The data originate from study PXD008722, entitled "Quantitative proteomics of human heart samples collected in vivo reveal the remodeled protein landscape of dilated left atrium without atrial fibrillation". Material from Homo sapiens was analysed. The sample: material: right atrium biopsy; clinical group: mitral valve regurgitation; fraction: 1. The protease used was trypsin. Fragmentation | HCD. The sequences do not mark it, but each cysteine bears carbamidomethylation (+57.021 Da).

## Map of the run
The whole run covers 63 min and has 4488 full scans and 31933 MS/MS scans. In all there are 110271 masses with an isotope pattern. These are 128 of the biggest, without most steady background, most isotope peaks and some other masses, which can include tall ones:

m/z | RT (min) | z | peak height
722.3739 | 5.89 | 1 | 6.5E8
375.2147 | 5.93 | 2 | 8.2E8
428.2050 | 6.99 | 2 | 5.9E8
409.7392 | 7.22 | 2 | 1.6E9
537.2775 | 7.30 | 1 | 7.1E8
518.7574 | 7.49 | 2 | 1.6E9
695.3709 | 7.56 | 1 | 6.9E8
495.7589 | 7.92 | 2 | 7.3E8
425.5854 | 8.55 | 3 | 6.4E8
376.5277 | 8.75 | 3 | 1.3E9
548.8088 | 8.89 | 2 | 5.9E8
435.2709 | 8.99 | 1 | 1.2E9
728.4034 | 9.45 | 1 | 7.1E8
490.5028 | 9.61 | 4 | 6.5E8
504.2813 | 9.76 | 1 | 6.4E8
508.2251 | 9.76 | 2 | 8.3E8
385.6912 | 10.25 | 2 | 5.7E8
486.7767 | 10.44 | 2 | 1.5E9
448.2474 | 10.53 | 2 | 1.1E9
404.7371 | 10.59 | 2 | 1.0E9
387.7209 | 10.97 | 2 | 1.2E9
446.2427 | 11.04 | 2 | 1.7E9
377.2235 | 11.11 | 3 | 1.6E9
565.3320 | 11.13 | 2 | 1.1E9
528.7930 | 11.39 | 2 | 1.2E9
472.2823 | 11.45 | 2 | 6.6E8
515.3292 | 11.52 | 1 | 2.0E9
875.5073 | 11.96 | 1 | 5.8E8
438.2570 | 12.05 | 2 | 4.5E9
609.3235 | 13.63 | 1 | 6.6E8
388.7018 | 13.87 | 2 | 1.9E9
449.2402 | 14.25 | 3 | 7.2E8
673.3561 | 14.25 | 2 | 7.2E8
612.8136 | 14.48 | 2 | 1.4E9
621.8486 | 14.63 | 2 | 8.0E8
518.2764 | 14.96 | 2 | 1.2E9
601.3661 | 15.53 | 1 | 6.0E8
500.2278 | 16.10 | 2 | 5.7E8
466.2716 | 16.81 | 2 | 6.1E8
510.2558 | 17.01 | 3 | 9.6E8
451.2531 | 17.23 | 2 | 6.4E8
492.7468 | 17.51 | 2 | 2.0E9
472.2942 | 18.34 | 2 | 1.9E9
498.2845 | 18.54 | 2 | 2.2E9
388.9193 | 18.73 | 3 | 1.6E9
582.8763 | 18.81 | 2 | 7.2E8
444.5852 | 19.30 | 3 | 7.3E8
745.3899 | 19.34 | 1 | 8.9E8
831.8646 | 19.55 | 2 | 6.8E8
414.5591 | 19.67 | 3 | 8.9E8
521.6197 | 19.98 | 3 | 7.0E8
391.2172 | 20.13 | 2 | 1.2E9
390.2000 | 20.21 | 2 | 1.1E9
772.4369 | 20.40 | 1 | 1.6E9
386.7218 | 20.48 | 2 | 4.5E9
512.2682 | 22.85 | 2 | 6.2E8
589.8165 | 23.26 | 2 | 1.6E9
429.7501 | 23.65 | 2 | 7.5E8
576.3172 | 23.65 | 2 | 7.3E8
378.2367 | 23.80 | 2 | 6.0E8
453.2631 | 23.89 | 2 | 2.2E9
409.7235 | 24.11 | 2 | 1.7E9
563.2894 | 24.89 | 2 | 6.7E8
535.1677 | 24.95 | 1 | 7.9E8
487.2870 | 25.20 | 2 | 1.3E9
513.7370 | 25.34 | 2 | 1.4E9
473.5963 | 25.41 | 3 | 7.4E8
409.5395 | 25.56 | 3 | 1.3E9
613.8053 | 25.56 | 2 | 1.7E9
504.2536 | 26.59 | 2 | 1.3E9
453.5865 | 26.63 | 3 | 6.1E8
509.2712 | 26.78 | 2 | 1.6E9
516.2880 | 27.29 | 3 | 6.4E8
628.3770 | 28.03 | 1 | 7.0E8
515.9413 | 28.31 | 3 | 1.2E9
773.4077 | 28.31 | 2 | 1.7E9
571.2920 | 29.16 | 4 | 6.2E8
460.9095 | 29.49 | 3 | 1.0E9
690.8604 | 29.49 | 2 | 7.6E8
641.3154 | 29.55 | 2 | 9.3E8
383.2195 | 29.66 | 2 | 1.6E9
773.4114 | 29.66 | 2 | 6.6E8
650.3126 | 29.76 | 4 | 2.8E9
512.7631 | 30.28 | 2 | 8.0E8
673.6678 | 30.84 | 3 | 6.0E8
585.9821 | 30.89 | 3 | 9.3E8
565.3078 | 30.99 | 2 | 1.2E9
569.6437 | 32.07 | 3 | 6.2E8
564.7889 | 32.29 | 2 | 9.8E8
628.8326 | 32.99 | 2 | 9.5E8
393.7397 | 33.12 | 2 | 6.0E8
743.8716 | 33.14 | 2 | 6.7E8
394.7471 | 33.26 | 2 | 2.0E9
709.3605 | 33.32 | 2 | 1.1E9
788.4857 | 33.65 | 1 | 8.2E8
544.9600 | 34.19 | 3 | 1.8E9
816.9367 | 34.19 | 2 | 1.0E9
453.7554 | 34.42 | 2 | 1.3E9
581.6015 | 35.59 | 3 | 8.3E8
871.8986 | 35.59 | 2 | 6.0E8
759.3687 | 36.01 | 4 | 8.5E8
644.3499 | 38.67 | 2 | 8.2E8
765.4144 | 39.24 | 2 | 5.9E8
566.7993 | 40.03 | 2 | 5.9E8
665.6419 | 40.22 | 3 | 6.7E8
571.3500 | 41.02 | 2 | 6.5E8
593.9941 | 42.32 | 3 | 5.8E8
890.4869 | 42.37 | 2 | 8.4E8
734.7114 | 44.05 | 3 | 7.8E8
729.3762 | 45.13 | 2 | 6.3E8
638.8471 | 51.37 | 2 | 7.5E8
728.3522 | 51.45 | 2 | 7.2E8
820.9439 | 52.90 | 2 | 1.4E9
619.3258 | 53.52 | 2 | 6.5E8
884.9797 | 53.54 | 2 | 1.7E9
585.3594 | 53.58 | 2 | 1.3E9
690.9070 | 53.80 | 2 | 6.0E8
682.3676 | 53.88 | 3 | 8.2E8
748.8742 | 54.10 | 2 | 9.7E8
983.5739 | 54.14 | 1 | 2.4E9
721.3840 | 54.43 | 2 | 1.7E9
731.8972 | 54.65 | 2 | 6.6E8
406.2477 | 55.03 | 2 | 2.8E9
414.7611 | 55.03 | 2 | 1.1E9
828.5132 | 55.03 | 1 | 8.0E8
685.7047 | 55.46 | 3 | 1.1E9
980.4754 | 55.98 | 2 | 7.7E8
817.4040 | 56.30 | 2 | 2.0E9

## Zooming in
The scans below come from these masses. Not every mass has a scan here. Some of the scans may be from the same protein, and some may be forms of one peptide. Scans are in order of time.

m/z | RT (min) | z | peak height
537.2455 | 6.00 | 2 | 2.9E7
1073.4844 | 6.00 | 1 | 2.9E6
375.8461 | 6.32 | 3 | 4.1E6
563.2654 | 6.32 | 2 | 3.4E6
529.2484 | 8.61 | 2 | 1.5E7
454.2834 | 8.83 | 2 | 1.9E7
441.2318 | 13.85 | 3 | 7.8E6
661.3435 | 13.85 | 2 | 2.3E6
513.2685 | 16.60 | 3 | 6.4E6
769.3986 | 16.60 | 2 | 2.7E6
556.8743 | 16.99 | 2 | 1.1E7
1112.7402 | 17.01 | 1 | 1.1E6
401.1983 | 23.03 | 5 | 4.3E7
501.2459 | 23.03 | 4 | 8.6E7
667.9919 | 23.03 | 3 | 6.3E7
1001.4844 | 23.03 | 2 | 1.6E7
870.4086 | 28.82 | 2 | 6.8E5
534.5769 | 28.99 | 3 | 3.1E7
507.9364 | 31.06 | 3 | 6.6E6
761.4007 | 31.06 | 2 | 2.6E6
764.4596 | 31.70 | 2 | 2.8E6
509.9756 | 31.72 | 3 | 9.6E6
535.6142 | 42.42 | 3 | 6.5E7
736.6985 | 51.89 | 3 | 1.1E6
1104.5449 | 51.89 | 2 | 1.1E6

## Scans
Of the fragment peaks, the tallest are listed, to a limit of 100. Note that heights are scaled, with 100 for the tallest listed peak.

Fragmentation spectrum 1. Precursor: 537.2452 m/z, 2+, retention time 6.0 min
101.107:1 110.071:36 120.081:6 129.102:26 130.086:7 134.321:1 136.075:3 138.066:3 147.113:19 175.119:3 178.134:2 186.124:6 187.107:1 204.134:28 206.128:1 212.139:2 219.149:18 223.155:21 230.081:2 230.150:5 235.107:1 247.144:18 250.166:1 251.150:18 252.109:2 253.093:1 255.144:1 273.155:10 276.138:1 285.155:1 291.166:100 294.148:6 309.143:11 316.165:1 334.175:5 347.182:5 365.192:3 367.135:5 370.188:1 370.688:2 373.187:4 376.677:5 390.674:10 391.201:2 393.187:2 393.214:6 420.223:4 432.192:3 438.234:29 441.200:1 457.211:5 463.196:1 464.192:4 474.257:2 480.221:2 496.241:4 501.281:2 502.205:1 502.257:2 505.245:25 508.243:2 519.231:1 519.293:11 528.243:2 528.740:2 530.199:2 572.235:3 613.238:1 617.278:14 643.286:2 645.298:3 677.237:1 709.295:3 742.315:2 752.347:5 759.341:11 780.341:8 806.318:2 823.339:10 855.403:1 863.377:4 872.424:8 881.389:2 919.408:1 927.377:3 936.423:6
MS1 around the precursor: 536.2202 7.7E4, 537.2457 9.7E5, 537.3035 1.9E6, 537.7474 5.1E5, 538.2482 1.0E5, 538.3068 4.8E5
What each peak is:
y1	147.113
y2	294.148
y3	457.211
y4	572.235
y5	709.295
y6	823.339
y7	936.423
b2	251.150
b3	365.192
b4	502.257
b5	617.278
b5^2	309.143
b6	780.341
b6^2	390.674
b7	927.377
b7^2	464.192
y1-H2O	129.102
y1-NH3	130.086
y2-CH4SO	230.150
y2-H2O	276.138
y3-CH4SO	393.214
y4-CH4SO	508.243
y5-CH4SO	645.298
y6-CH4SO	759.341
y6-NH3	806.318
y7-CH4SO	872.424
b3-H2O	347.182
b7-CH4SO	863.377
a2	223.155
a4	474.257
a6	752.347
precursor-CH4SO^2	505.245
precursor-H2O^2	528.243
int NHD	367.135
int LNHD	480.221
int NHDY	530.199
immonium K	101.107
immonium H	110.071
immonium Y	136.075
precursor-H2O^2 13C	528.740
Hits:
- HLNHDYM(ox)K: 0.99

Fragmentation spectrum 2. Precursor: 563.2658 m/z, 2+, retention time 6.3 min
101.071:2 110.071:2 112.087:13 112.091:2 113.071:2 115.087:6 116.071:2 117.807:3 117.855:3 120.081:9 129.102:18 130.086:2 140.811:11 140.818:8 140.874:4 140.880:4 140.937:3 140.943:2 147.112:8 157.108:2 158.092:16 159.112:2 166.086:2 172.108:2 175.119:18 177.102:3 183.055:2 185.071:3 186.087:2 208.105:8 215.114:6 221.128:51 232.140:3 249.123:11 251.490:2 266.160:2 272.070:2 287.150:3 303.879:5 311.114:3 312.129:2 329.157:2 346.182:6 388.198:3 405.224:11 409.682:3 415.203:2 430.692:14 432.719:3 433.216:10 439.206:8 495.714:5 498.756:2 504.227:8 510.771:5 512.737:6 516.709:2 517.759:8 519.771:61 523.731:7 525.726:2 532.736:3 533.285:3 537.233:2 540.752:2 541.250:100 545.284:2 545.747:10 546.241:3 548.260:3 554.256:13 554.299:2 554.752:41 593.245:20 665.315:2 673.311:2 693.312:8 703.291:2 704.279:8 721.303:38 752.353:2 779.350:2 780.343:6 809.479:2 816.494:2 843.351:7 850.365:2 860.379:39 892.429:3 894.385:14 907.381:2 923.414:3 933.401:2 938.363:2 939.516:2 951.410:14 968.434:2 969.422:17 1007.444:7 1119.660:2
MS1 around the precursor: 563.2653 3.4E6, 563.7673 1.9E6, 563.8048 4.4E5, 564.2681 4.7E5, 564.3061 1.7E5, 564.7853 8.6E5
What each peak is:
y1	175.119
y2	232.140
y3	346.182
y4	433.216
y5	593.245
y6	721.303
y7^2	439.206
y8^2	512.737
b2	249.123
b3	405.224
b4	533.285
b5	693.312
b6	780.343
b7	894.385
b8	951.410
y1-H2O	157.108
y1-NH3	158.092
y2-NH3	215.114
y3-NH3	329.157
y4-H2O	415.203
y4-H2O^2	208.105
y6-H2O	703.291
y6-NH3	704.279
y7-NH3	860.379
y7-NH3^2	430.692
y8-NH3	1007.444
y8-NH3^2	504.227
b3-NH3	388.198
b8-H2O	933.401
a2	221.128
a5	665.315
a6	752.353
a8	923.414
precursor-H2O^2	554.256
precursor-NH3^2	554.752
immonium Q	101.071
immonium R-NH3	112.087
immonium F	120.081
Hits:
- TFRQCSNGR: 0.99

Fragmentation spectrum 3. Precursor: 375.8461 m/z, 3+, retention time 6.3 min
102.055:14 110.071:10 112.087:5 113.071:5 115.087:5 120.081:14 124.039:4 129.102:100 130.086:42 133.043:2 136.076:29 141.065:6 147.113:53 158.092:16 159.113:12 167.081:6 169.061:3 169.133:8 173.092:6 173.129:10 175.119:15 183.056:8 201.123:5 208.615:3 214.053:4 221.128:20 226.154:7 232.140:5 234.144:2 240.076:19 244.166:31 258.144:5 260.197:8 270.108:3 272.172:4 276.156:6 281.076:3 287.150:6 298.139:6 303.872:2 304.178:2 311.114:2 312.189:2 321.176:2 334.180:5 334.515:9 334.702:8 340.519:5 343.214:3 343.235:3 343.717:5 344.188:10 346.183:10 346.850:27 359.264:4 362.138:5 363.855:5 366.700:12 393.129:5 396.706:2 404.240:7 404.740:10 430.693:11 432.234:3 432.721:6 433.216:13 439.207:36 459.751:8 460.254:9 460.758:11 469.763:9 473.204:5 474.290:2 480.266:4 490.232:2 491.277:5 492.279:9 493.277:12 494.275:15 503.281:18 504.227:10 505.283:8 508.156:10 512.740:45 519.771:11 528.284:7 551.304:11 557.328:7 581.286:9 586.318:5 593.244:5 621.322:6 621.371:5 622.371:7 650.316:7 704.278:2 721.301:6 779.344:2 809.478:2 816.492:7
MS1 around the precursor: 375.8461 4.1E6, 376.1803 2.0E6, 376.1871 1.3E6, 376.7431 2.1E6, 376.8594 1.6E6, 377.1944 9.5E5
The same neutral mass as scan 2, in a different charge state and at about the same time. Shared peaks include scan 2's y1, y2, y3, y4, y5, y6, y7^2 and y8^2.
What each peak is:
y1	175.119
y2	232.140
y3	346.183
y4	433.216
y5	593.244
y6	721.301
y7^2	439.207
y8^2	512.740
y1-NH3	158.092
y6-NH3	704.278
y7-NH3^2	430.693
y8-NH3^2	504.227
a2	221.128
int FRQ	432.234
immonium R-NH3	112.087
immonium F	120.081
immonium C(cam)	133.043
Hits:
- TFRQCSNGR: 0.99

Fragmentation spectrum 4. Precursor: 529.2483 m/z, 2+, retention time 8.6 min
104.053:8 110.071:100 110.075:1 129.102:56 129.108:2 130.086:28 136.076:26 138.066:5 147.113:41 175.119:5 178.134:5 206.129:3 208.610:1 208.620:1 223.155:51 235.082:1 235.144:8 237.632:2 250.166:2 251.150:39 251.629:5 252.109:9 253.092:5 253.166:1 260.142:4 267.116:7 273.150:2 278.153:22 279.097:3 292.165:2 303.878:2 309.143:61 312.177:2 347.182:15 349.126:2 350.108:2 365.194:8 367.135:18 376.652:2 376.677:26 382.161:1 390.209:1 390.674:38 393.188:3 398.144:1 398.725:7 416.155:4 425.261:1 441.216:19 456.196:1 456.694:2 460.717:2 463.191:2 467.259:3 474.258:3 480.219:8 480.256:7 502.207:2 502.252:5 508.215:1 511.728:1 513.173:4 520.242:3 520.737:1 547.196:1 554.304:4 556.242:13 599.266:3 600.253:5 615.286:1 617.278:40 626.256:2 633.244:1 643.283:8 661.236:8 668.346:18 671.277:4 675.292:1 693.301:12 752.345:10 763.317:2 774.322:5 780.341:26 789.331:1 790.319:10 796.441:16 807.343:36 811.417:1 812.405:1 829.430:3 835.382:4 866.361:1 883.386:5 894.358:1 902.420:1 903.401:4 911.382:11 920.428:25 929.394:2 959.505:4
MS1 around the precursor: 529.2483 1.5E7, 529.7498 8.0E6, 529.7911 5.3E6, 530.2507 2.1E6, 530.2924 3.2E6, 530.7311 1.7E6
Relative to scan 1, the neutral mass is about 15.99 Da lighter. Recurring here: scan 1's b2, b3, b4, b5, b5^2, b6, b6^2 and y1. Shifted by that mass, divided by the ion's charge: scan 1's b7 to 911.382, b7^2 to 456.196, y2 to 278.153, y3 to 441.216, y4 to 556.242.
What each peak is:
y1	147.113
y2	278.153
y3	441.216
y4	556.242
y5	693.301
y6	807.343
y7	920.428
y7^2	460.717
b2	251.150
b3	365.194
b4	502.252
b4^2	251.629
b5	617.278
b5^2	309.143
b6	780.341
b6^2	390.674
b7	911.382
b7^2	456.196
y1-H2O	129.102
y1-NH3	130.086
y2-H2O	260.142
y5-H2O	675.292
y6-H2O	789.331
y6-NH3	790.319
y7-H2O	902.420
y7-NH3	903.401
b3-H2O	347.182
b5-H2O	599.266
b5-NH3	600.253
b6-NH3	763.317
b6-NH3^2	382.161
b7-NH3	894.358
a2	223.155
a4	474.258
a6	752.345
a7	883.386
precursor-H2O^2	520.242
precursor-NH3^2	520.737
int NH	252.109
int HD	253.092
int DY	279.097
int NHD	367.135
int HDY	416.155
int LNHD	480.219
int HDYM	547.196
immonium M	104.053
immonium H	110.071
immonium Y	136.076
Hits:
- HLNHDYMK: 0.99

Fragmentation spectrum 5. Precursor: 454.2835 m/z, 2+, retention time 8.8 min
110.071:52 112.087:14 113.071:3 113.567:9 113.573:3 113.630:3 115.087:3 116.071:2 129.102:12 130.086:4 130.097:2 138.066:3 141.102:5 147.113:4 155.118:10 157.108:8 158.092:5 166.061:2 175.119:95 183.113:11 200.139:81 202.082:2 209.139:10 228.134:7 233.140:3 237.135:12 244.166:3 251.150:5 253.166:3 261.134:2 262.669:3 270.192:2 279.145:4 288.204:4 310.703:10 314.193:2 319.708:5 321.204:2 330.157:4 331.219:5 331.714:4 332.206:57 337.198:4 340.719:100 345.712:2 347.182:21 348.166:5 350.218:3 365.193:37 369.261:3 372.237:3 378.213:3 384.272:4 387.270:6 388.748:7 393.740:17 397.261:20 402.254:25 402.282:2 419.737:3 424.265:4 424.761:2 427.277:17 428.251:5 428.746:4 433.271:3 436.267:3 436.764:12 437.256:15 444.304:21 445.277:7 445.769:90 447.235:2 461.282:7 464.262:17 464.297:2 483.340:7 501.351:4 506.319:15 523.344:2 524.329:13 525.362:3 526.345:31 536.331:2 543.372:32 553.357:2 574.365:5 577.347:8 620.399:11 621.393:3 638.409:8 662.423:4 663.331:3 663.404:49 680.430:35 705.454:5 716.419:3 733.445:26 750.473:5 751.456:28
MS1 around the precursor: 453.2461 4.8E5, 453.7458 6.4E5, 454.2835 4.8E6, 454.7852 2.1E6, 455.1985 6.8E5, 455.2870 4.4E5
What each peak is:
y1	175.119
y2	331.219
y3	444.304
y4	543.372
y5	680.430
y5^2	340.719
y6^2	397.261
b2	228.134
b3	365.193
b4	464.262
b5	577.347
b6	733.445
y1-H2O	157.108
y1-NH3	158.092
y2-NH3	314.193
y3-NH3	427.277
y4-H2O	525.362
y4-NH3	526.345
y5-NH3	663.404
y5-NH3^2	332.206
y6-NH3^2	388.748
b3-H2O	347.182
b3-NH3	348.166
b4-NH3	447.235
b6-NH3	716.419
a2	200.139
a3	337.198
a4	436.267
a6	705.454
precursor-H2O^2	445.277
precursor-NH3^2	445.769
int HV-CO	209.139
int HV	237.135
int IH	251.150
int IR	270.192
int IHV	350.218
int VIR	369.261
int HVIR	506.319
immonium H	110.071
immonium R-NH3	112.087
Hits:
- NIHVIRR: 0.99

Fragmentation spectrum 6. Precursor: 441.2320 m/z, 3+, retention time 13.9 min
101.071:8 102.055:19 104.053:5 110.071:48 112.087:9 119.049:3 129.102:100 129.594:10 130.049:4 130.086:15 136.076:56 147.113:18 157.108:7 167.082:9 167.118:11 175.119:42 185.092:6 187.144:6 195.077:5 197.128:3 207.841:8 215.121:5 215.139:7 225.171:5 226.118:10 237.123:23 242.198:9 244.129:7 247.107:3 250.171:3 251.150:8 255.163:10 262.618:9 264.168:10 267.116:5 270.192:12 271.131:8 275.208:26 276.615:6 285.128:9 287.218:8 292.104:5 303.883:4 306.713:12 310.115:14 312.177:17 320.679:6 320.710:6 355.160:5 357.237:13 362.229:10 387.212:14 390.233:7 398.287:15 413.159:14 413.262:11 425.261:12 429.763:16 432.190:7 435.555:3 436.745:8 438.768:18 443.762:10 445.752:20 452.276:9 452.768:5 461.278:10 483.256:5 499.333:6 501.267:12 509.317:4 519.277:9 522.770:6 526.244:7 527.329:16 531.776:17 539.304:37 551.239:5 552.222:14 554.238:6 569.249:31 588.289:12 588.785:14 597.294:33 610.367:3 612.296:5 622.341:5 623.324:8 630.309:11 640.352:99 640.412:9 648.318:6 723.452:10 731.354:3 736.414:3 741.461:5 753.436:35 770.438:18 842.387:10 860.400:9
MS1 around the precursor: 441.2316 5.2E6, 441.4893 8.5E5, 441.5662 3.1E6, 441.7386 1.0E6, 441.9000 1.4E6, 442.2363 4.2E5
What each peak is:
y1	175.119
y2	312.177
y3	425.261
y4	539.304
y5	640.352
y5^2	320.679
y6	753.436
y7^2	445.752
y9^2	531.776
y10^2	597.294
b4	432.190
b5	569.249
b5^2	285.128
y1-H2O	157.108
y5-H2O	622.341
y5-NH3	623.324
y6-NH3	736.414
y7-H2O^2	436.745
y9-H2O^2	522.770
y10-H2O^2	588.289
y10-NH3^2	588.785
b5-H2O	551.239
b5-NH3	552.222
b5-NH3^2	276.615
precursor-NH3^3	435.555
int GDH	310.115
immonium M	104.053
immonium H	110.071
immonium R-NH3	112.087
Hits:
- KMGDHLTNLHR: 0.99

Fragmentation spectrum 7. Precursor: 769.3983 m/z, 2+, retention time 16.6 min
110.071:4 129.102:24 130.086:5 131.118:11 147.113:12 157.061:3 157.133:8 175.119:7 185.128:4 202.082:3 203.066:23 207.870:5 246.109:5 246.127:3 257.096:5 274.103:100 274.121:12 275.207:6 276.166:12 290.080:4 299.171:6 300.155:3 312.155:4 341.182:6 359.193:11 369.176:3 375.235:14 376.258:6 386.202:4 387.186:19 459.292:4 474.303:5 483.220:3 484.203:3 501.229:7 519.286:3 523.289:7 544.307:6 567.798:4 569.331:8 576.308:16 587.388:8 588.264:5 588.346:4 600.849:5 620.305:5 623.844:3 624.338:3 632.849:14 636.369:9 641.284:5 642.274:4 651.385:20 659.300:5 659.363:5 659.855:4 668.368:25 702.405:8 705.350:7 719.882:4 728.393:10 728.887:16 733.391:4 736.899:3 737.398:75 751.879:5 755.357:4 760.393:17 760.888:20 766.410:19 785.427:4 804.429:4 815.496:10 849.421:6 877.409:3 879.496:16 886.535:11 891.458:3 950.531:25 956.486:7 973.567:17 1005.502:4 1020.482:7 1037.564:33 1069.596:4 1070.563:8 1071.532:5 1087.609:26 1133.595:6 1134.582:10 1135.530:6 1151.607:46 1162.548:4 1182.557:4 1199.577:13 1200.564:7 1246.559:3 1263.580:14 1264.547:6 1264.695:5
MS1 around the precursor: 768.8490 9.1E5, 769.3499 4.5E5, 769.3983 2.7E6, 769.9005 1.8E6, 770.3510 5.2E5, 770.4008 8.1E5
What each peak is:
y1	147.113
y2	275.207
y3	376.258
y4	523.289
y5	651.385
y6	766.410
y7	879.496
y8	950.531
y9	1037.564
y9^2	519.286
y10	1151.607
y10^2	576.308
y11	1264.695
y11^2	632.849
y12^2	668.368
b2	203.066
b3	274.103
b4	387.186
b5	501.229
b6	588.264
b7	659.300
b11	1162.548
b12	1263.580
y1-H2O	129.102
y1-NH3	130.086
y4-CH4SO	459.292
y5-CH4SO	587.388
y7-CH4SO	815.496
y8-CH4SO	886.535
y9-CH4SO	973.567
y10-CH4SO	1087.609
y10-H2O	1133.595
y10-NH3	1134.582
y10-CH4SO^2	544.307
y10-NH3^2	567.798
y11-CH4SO^2	600.849
y11-H2O^2	623.844
y11-NH3^2	624.338
y12-CH4SO^2	636.369
y12-H2O^2	659.363
y12-NH3^2	659.855
b4-H2O	369.176
b5-H2O	483.220
b5-NH3	484.203
b7-H2O	641.284
b7-NH3	642.274
b8-NH3	755.357
b12-NH3	1246.559
a3	246.109
a4	359.193
precursor-CH4SO^2	737.398
precursor-H2O^2	760.393
precursor-NH3^2	760.888
int AL-CO	157.133
int AL	185.128
int NS	202.082
int ALN	299.171
int DAL	300.155
int ALNS	386.202
Hits:
- SDALNSAIDKM(ox)TKK: 0.99

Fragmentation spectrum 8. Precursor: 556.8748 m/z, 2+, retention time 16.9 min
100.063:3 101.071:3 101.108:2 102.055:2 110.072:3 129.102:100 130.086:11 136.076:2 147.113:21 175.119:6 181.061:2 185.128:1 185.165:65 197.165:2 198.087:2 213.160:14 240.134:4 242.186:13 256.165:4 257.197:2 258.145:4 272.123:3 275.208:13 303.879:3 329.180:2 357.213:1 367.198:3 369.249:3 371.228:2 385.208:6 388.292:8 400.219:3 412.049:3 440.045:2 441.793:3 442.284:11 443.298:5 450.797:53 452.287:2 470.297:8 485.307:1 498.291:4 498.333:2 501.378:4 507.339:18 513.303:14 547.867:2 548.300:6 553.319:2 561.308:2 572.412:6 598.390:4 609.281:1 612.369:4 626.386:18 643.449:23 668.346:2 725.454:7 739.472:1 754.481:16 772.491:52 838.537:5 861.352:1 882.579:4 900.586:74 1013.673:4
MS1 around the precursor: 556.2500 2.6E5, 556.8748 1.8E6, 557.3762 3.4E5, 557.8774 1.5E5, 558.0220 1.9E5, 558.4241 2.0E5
What each peak is:
y1	147.113
y2	275.208
y3	388.292
y4	501.378
y5	572.412
y6	643.449
y7	772.491
y8	900.586
y8^2	450.797
y9	1013.673
y9^2	507.339
b2	213.160
b4	470.297
b6	612.369
b7	725.454
b8	838.537
y1-H2O	129.102
y1-NH3	130.086
y2-H2O	257.197
y7-H2O	754.481
y8-H2O	882.579
y8-H2O^2	441.793
y8-NH3^2	442.284
y9-H2O^2	498.333
b4-H2O	452.287
a2	185.165
precursor-H2O^2	547.867
int AI	185.128
int KE-H2O	240.134
int IK	242.186
int AAI	256.165
int KE	258.145
int EAA	272.123
int KEA	329.180
int AAIL	369.249
int IKE	371.228
int EAAI	385.208
int KEAA	400.219
immonium K	101.108
immonium E	102.055
Hits:
- VIKEAAILKK: 0.99

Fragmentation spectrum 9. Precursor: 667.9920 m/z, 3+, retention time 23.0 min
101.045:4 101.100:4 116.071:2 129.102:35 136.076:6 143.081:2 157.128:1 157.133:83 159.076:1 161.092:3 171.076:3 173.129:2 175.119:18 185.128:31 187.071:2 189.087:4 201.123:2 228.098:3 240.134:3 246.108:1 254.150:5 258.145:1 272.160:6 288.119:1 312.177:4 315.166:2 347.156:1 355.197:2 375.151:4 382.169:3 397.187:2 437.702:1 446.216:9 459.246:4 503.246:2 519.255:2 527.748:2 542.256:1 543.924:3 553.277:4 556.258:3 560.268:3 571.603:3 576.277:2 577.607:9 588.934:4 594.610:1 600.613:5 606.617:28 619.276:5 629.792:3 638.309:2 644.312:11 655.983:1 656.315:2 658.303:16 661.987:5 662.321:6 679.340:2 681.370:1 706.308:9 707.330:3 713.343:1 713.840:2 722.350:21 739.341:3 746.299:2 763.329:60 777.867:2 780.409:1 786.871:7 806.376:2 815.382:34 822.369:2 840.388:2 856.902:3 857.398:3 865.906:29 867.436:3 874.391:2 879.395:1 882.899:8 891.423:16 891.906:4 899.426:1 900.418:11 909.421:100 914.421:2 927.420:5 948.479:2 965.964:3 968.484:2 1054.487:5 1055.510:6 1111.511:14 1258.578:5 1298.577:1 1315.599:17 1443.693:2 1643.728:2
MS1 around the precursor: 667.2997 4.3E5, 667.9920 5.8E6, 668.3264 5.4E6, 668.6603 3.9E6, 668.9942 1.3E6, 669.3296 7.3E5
What each peak is:
y1	175.119
y2	312.177
y3	459.246
y4	619.276
y5	706.308
y6	763.329
y6^2	382.169
y7	891.423
y7^2	446.216
y8	1054.487
y8^2	527.748
y9	1111.511
y9^2	556.258
y10	1258.578
y10^2	629.792
y11	1315.599
y11^2	658.303
y12	1443.693
y12^2	722.350
y13^2	786.871
y14^2	815.382
y15^2	865.906
y15^3	577.607
y16^2	909.421
y16^3	606.617
y17^2	965.964
y17^3	644.312
b2	185.128
b3	272.160
b10	948.479
b17^2	914.421
y6-NH3	746.299
y7-NH3	874.391
y7-NH3^2	437.702
y11-NH3	1298.577
y12-H2O^2	713.343
y12-NH3^2	713.840
y13-H2O^2	777.867
y14-H2O^2	806.376
y15-H2O^2	856.902
y15-NH3^2	857.398
y16-H2O^2	900.418
b3-H2O	254.150
b4-H2O	355.197
a2	157.133
precursor-H2O^3	661.987
precursor-NH3^3	662.321
int TG	159.076
int ST-CO	161.092
int ST-H2O	171.076
int LS-CO	173.129
int GE	187.071
int ST	189.087
int LS	201.123
int STG-H2O	228.098
int EK-H2O	240.134
int STG	246.108
int EK	258.145
int TGE	288.119
int GEK	315.166
int STGE	375.151
immonium Y	136.076
Hits:
- ALSTGEKGFGYKGSCFHR: 0.99

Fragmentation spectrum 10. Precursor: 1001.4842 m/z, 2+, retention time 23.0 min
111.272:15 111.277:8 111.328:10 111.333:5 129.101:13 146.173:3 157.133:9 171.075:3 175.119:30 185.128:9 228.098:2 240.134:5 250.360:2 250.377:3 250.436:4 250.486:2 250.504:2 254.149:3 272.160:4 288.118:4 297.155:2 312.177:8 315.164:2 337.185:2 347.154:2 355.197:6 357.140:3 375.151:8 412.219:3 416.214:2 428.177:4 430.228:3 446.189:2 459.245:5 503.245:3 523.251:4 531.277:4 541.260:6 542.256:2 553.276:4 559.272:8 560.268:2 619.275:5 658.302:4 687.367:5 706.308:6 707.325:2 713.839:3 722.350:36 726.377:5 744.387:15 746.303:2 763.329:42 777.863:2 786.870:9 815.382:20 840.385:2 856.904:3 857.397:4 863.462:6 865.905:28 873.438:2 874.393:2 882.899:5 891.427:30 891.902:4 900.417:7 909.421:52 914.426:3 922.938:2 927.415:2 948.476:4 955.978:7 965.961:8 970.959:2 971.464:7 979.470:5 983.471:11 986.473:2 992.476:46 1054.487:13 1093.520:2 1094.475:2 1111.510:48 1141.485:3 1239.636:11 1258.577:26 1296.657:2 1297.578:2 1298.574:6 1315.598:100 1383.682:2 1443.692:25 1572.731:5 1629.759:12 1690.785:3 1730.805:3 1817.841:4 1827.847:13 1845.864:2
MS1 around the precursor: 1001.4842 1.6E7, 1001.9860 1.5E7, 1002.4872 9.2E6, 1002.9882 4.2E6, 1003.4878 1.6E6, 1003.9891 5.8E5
Same neutral mass as scan 9, in a different charge state and at about the same time. Recurring here: scan 9's y11^2, y12, y12^2, y13^2, y14^2, y15^2, y16^2 and y17^2.
What each peak is:
y1	175.119
y2	312.177
y3	459.245
y4	619.275
y5	706.308
y6	763.329
y7	891.427
y8	1054.487
y9	1111.510
y10	1258.577
y11	1315.598
y11^2	658.302
y12	1443.692
y12^2	722.350
y13	1572.731
y13^2	786.870
y14	1629.759
y14^2	815.382
y15	1730.805
y15^2	865.905
y16	1817.841
y16^2	909.421
y17^2	965.961
b2	185.128
b3	272.160
b5	430.228
b6	559.272
b7	687.367
b8	744.387
b10	948.476
b12	1239.636
b13	1296.657
b14	1383.682
b16	1690.785
b17	1827.847
b17^2	914.426
y6-NH3	746.303
y7-NH3	874.393
y9-NH3	1094.475
y11-H2O	1297.578
y11-NH3	1298.574
y12-NH3^2	713.839
y13-H2O^2	777.863
y15-H2O^2	856.904
y15-NH3^2	857.397
y16-H2O^2	900.417
b3-H2O	254.149
b4-H2O	355.197
b5-H2O	412.219
b6-H2O	541.260
b8-H2O	726.377
b9-H2O	873.438
b11-H2O	1093.520
a2	157.133
a6	531.277
precursor-H2O^2	992.476
int TGE	288.118
int GEK-H2O	297.155
int GEK	315.164
int STGE	375.151
int TGEK	416.214
Hits:
- ALSTGEKGFGYKGSCFHR: 0.99

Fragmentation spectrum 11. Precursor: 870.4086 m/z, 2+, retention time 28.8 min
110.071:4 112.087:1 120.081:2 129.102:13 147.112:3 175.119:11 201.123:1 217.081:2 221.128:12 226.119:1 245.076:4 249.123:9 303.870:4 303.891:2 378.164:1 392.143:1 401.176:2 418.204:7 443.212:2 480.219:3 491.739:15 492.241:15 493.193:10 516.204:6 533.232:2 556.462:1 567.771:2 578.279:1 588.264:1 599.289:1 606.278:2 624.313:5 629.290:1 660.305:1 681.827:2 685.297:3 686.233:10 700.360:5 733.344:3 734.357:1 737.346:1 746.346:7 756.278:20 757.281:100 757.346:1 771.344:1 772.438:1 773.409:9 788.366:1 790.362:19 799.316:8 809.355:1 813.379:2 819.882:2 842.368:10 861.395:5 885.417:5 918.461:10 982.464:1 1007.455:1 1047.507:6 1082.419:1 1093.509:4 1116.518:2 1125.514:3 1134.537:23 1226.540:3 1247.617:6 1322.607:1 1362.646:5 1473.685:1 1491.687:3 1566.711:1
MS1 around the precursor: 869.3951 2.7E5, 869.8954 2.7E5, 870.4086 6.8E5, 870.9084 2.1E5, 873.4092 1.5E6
What each peak is:
y1	175.119
y3	418.204
y4	533.232
y6	733.344
y7	790.362
y8	918.461
y9	1047.507
y10	1134.537
y10^2	567.771
y11	1247.617
y11^2	624.313
y12	1362.646
y12^2	681.827
y13	1491.687
y13^2	746.346
y14^2	819.882
b2	249.123
b3	378.164
b4	493.193
b5	606.278
b9	1007.455
b12	1322.607
y3-NH3	401.176
y4-NH3	516.204
y5-NH3	629.290
y10-H2O	1116.518
y13-H2O	1473.685
y13-H2O^2	737.346
b5-H2O	588.264
a2	221.128
a5	578.279
precursor-H2O^2	861.395
int FED	392.143
immonium R-NH3	112.087
immonium F	120.081
Hits:
- TFEDISEKGSLDQDR: 0.99

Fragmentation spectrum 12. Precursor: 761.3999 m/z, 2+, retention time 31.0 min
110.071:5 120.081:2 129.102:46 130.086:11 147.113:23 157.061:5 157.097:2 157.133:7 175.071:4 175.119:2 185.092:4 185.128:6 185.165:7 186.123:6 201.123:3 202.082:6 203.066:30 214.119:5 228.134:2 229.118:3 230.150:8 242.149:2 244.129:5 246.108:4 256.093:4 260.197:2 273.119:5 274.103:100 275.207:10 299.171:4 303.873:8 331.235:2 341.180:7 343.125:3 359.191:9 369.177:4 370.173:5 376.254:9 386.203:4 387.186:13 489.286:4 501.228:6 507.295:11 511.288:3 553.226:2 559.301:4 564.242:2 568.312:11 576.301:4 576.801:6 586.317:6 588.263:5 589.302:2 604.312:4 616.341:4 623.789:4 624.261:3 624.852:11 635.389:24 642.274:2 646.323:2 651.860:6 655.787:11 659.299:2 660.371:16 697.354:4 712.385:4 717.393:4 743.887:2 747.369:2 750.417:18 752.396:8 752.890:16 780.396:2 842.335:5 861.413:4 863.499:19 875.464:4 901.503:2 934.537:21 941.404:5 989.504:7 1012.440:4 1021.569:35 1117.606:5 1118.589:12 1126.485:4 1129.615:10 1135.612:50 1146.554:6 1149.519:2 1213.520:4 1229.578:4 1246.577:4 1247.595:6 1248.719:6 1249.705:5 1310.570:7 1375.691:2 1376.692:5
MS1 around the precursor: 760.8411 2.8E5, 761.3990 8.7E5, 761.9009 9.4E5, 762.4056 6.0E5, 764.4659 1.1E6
Relative to scan 7, this peptide measures about 16.00 Da lighter. The peaks in common include that scan's b3, b4, b5, b6, b7, y1, y2 and y3. Moved by the same mass: scan 7's b11 to 1146.554, b12 to 1247.595, y4 to 507.295, y5 to 635.389, y6 to 750.417.
What each peak is:
y1	147.113
y2	275.207
y3	376.254
y4	507.295
y5	635.389
y6	750.417
y7	863.499
y8	934.537
y9	1021.569
y9^2	511.288
y10	1135.612
y10^2	568.312
y11^2	624.852
y12^2	660.371
b2	203.066
b3	274.103
b4	387.186
b5	501.228
b6	588.263
b7	659.299
b11	1146.554
b12	1247.595
b13	1375.691
y1-H2O	129.102
y1-NH3	130.086
y4-H2O	489.286
y10-H2O	1117.606
y10-NH3	1118.589
y10-H2O^2	559.301
y11-NH3^2	616.341
y12-NH3^2	651.860
b3-H2O	256.093
b4-H2O	369.177
b7-NH3	642.274
b12-H2O	1229.578
a2	175.071
a3	246.108
a4	359.191
precursor-H2O^2	752.396
precursor-NH3^2	752.890
int AL-CO	157.133
int AL	185.128
int ID-CO	201.123
int NS	202.082
int LN	228.134
int ID	229.118
int TK	230.150
int DK	244.129
int NSA	273.119
int ALN	299.171
int ALNS	386.203
Hits:
- SDALNSAIDKMTKK: 0.99

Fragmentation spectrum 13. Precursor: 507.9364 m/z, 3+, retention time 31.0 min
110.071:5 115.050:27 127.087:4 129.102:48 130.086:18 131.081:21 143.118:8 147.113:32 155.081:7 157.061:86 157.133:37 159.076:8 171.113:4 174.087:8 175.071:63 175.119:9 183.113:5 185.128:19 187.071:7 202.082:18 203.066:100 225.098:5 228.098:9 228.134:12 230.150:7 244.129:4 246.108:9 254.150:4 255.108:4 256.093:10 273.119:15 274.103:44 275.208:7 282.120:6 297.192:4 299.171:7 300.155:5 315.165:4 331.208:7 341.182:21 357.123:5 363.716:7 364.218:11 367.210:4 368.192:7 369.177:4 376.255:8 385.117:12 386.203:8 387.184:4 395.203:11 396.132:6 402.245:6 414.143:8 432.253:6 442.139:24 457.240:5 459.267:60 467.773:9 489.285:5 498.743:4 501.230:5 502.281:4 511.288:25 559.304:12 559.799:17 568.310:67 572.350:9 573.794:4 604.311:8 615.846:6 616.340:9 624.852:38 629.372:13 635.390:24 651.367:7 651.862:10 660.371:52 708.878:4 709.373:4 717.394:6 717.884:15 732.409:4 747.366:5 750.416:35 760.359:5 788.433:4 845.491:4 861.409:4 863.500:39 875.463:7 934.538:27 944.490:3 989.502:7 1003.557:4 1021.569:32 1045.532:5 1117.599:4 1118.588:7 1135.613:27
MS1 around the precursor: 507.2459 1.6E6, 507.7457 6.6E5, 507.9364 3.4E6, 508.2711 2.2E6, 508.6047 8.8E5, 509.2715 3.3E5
Same neutral mass as scan 12, in a different charge state and at about the same time. Recurring here: scan 12's y7, y8, y9, y9^2, y10, y10^2, y11^2 and y12^2.
What each peak is:
y1	147.113
y2	275.208
y3	376.255
y4^2	254.150
y5	635.390
y6	750.416
y7	863.500
y7^2	432.253
y8	934.538
y8^2	467.773
y9	1021.569
y9^2	511.288
y10	1135.613
y10^2	568.310
y11^2	624.852
y12^2	660.371
y13^2	717.884
b2	203.066
b3	274.103
b4	387.184
b5	501.230
y1-H2O	129.102
y1-NH3	130.086
y4-H2O	489.285
y6-H2O	732.409
y7-H2O	845.491
y9-H2O	1003.557
y9-H2O^2	502.281
y10-H2O	1117.599
y10-NH3	1118.588
y10-H2O^2	559.304
y10-NH3^2	559.799
y11-H2O^2	615.846
y11-NH3^2	616.340
y12-H2O^2	651.367
y12-NH3^2	651.862
y13-H2O^2	708.878
y13-NH3^2	709.373
b3-H2O	256.093
b4-H2O	369.177
a2	175.071
a3	246.108
int SA-CO	131.081
int AL-CO	157.133
int SA	159.076
int NS-CO	174.087
int AL	185.128
int DA	187.071
int NS	202.082
int LN	228.134
int TK	230.150
int DK	244.129
int NSA-H2O	255.108
int NSA	273.119
int ALN	299.171
int DAL	300.155
int LNS	315.165
int ALNS	386.203
Hits:
- SDALNSAIDKMTKK: 0.99

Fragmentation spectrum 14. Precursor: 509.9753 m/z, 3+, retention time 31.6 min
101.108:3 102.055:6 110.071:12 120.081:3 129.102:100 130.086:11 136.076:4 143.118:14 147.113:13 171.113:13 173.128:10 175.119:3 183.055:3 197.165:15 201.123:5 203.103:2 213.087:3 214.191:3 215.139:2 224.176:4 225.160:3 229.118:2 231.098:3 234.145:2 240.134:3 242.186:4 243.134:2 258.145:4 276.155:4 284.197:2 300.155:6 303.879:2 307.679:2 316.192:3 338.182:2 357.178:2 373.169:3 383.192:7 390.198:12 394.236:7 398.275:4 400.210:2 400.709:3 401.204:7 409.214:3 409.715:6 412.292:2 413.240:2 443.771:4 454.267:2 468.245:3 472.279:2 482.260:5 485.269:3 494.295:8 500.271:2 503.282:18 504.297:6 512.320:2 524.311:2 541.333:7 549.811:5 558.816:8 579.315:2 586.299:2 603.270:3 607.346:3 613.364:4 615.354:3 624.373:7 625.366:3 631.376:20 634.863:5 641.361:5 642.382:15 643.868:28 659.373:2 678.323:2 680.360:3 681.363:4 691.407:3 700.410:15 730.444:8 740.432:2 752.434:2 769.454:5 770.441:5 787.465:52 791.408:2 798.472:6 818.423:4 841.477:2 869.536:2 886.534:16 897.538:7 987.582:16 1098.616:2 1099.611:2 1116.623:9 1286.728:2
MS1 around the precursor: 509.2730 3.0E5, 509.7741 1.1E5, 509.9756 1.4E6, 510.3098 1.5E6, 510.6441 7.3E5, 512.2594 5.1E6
What each peak is:
y1	147.113
y2	276.155
y3	390.198
y4	503.282
y5	631.376
y5^2	316.192
y6	730.444
y7	787.465
y7^2	394.236
y8	886.534
y8^2	443.771
y9	987.582
y9^2	494.295
y10	1116.623
y10^2	558.816
y11^2	615.354
y12	1286.728
y12^2	643.868
y13^2	700.410
b2	242.186
b4	412.292
b5	541.333
b6	642.382
b8	798.472
b9	897.538
b13^2	691.407
y1-H2O	129.102
y1-NH3	130.086
y2-H2O	258.145
y3-NH3	373.169
y4-H2O	485.269
y5-H2O	613.364
y5-NH3^2	307.679
y7-H2O	769.454
y7-NH3	770.441
y10-H2O	1098.616
y10-H2O^2	549.811
y12-H2O^2	634.863
b2-H2O	224.176
b2-NH3	225.160
b5-NH3	524.311
b6-H2O	624.373
a1	101.108
a2	214.191
precursor-NH3^3	504.297
int IG-CO	143.118
int IG	171.113
int TV-CO	173.128
int TV	201.123
int ET-CO	203.103
int ET-H2O	213.087
int LE-CO	215.139
int ET	231.098
int LE	243.134
int IGL	284.197
int GLE	300.155
int INE	357.178
int GVKI	398.275
int GLET	401.204
int IGLE	413.240
immonium E	102.055
y10-H2O 13C	1099.611
Hits:
- KIGLETVGVKINEK: 0.99

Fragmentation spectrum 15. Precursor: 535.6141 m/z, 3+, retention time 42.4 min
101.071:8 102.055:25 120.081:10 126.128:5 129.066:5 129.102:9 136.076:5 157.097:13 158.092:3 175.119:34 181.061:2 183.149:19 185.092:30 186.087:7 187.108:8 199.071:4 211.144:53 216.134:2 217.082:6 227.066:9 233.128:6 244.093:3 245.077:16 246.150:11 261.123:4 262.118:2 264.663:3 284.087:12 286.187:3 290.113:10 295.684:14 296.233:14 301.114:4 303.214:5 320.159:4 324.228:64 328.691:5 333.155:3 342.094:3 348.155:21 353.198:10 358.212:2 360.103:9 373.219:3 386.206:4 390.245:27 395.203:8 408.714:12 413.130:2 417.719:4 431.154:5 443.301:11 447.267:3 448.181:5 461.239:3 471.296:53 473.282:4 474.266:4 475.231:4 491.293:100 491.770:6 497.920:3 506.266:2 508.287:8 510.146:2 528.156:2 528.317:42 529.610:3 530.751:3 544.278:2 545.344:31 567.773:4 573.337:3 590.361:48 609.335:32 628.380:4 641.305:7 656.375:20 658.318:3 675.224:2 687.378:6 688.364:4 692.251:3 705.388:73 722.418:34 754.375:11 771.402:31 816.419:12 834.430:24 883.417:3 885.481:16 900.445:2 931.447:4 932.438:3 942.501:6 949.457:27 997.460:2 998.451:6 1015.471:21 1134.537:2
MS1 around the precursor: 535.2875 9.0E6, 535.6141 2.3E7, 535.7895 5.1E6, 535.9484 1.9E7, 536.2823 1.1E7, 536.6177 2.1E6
What each peak is: none
Hits: none found

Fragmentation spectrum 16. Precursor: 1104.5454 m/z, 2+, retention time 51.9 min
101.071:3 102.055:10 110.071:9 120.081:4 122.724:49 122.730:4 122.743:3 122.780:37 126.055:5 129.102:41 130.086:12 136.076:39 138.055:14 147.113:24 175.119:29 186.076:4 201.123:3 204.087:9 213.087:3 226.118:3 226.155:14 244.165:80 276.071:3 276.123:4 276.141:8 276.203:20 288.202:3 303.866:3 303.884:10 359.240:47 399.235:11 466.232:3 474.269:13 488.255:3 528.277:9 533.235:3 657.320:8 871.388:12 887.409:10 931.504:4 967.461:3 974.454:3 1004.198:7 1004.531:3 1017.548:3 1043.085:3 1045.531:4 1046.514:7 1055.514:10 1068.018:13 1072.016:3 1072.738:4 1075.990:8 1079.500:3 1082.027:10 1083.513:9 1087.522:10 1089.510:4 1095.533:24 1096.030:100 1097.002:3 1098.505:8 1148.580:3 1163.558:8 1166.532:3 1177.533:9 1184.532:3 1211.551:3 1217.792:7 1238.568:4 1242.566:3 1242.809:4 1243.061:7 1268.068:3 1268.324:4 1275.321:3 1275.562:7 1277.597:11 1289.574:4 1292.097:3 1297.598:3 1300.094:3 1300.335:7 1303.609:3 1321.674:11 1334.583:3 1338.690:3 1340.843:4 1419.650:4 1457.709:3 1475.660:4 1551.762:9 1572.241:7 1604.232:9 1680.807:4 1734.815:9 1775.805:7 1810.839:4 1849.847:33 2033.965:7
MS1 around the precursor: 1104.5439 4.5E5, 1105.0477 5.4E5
What each peak is:
y1	175.119
y2	288.202
y3	359.240
y4	474.269
y9	1045.531
y11	1321.674
y13	1551.762
y14	1680.807
b3	399.235
b4	528.277
b5	657.320
b7	887.409
b9	1163.558
b10	1277.597
b14	1734.815
b15	1849.847
b17	2033.965
b12-NH3	1475.660
precursor-H2O^2	1095.533
precursor-NH3^2	1096.030
immonium Q	101.071
immonium E	102.055
immonium Y	136.076
Hits:
- RLEEETEYLNSQLEDAIR: 0.99

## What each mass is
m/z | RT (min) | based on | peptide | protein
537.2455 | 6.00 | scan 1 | HLNHDYM(ox)K | NIBAN1
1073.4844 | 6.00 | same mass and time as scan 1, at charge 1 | HLNHDYM(ox)K | NIBAN1
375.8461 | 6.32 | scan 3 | TFRQCSNGR | LRP1
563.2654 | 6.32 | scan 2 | TFRQCSNGR | LRP1
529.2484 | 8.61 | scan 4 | HLNHDYMK | NIBAN1
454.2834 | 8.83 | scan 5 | NIHVIRR | GSS
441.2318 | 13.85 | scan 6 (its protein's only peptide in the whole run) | KMGDHLTNLHR | FTL (rests on one peptide)
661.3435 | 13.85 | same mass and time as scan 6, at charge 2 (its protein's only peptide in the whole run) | KMGDHLTNLHR | FTL (rests on one peptide)
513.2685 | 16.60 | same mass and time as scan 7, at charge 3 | SDALNSAIDKM(ox)TKK | CTNNA1
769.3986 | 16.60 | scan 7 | SDALNSAIDKM(ox)TKK | CTNNA1
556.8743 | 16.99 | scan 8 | VIKEAAILKK | NIBAN1
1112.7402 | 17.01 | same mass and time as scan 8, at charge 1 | VIKEAAILKK | NIBAN1
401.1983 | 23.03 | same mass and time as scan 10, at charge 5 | ALSTGEKGFGYKGSCFHR | PPIA
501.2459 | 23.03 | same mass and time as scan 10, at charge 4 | ALSTGEKGFGYKGSCFHR | PPIA
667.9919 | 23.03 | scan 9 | ALSTGEKGFGYKGSCFHR | PPIA
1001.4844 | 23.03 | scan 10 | ALSTGEKGFGYKGSCFHR | PPIA
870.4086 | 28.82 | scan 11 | TFEDISEKGSLDQDR | GSS
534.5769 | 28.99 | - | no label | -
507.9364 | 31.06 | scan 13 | SDALNSAIDKMTKK | CTNNA1
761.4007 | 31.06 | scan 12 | SDALNSAIDKMTKK | CTNNA1
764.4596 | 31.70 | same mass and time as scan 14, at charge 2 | KIGLETVGVKINEK | TXNRD1
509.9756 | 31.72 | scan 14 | KIGLETVGVKINEK | TXNRD1
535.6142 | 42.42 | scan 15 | no label | -
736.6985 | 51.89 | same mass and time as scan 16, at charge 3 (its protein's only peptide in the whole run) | RLEEETEYLNSQLEDAIR | BICD2 (rests on one peptide)
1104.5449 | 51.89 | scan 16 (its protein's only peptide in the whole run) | RLEEETEYLNSQLEDAIR | BICD2 (rests on one peptide)

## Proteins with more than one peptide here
- Scans 1, 4 and 8: 2 peptides of Protein Niban 1 (NIBAN1, Q9BZQ8). These scans cover residues 197-204 and 556-565 of its 928 residues.
- Scans 5 and 11: 2 peptides of Glutathione synthetase (GSS, P48637). These scans cover residues 231-252 of its 474 residues.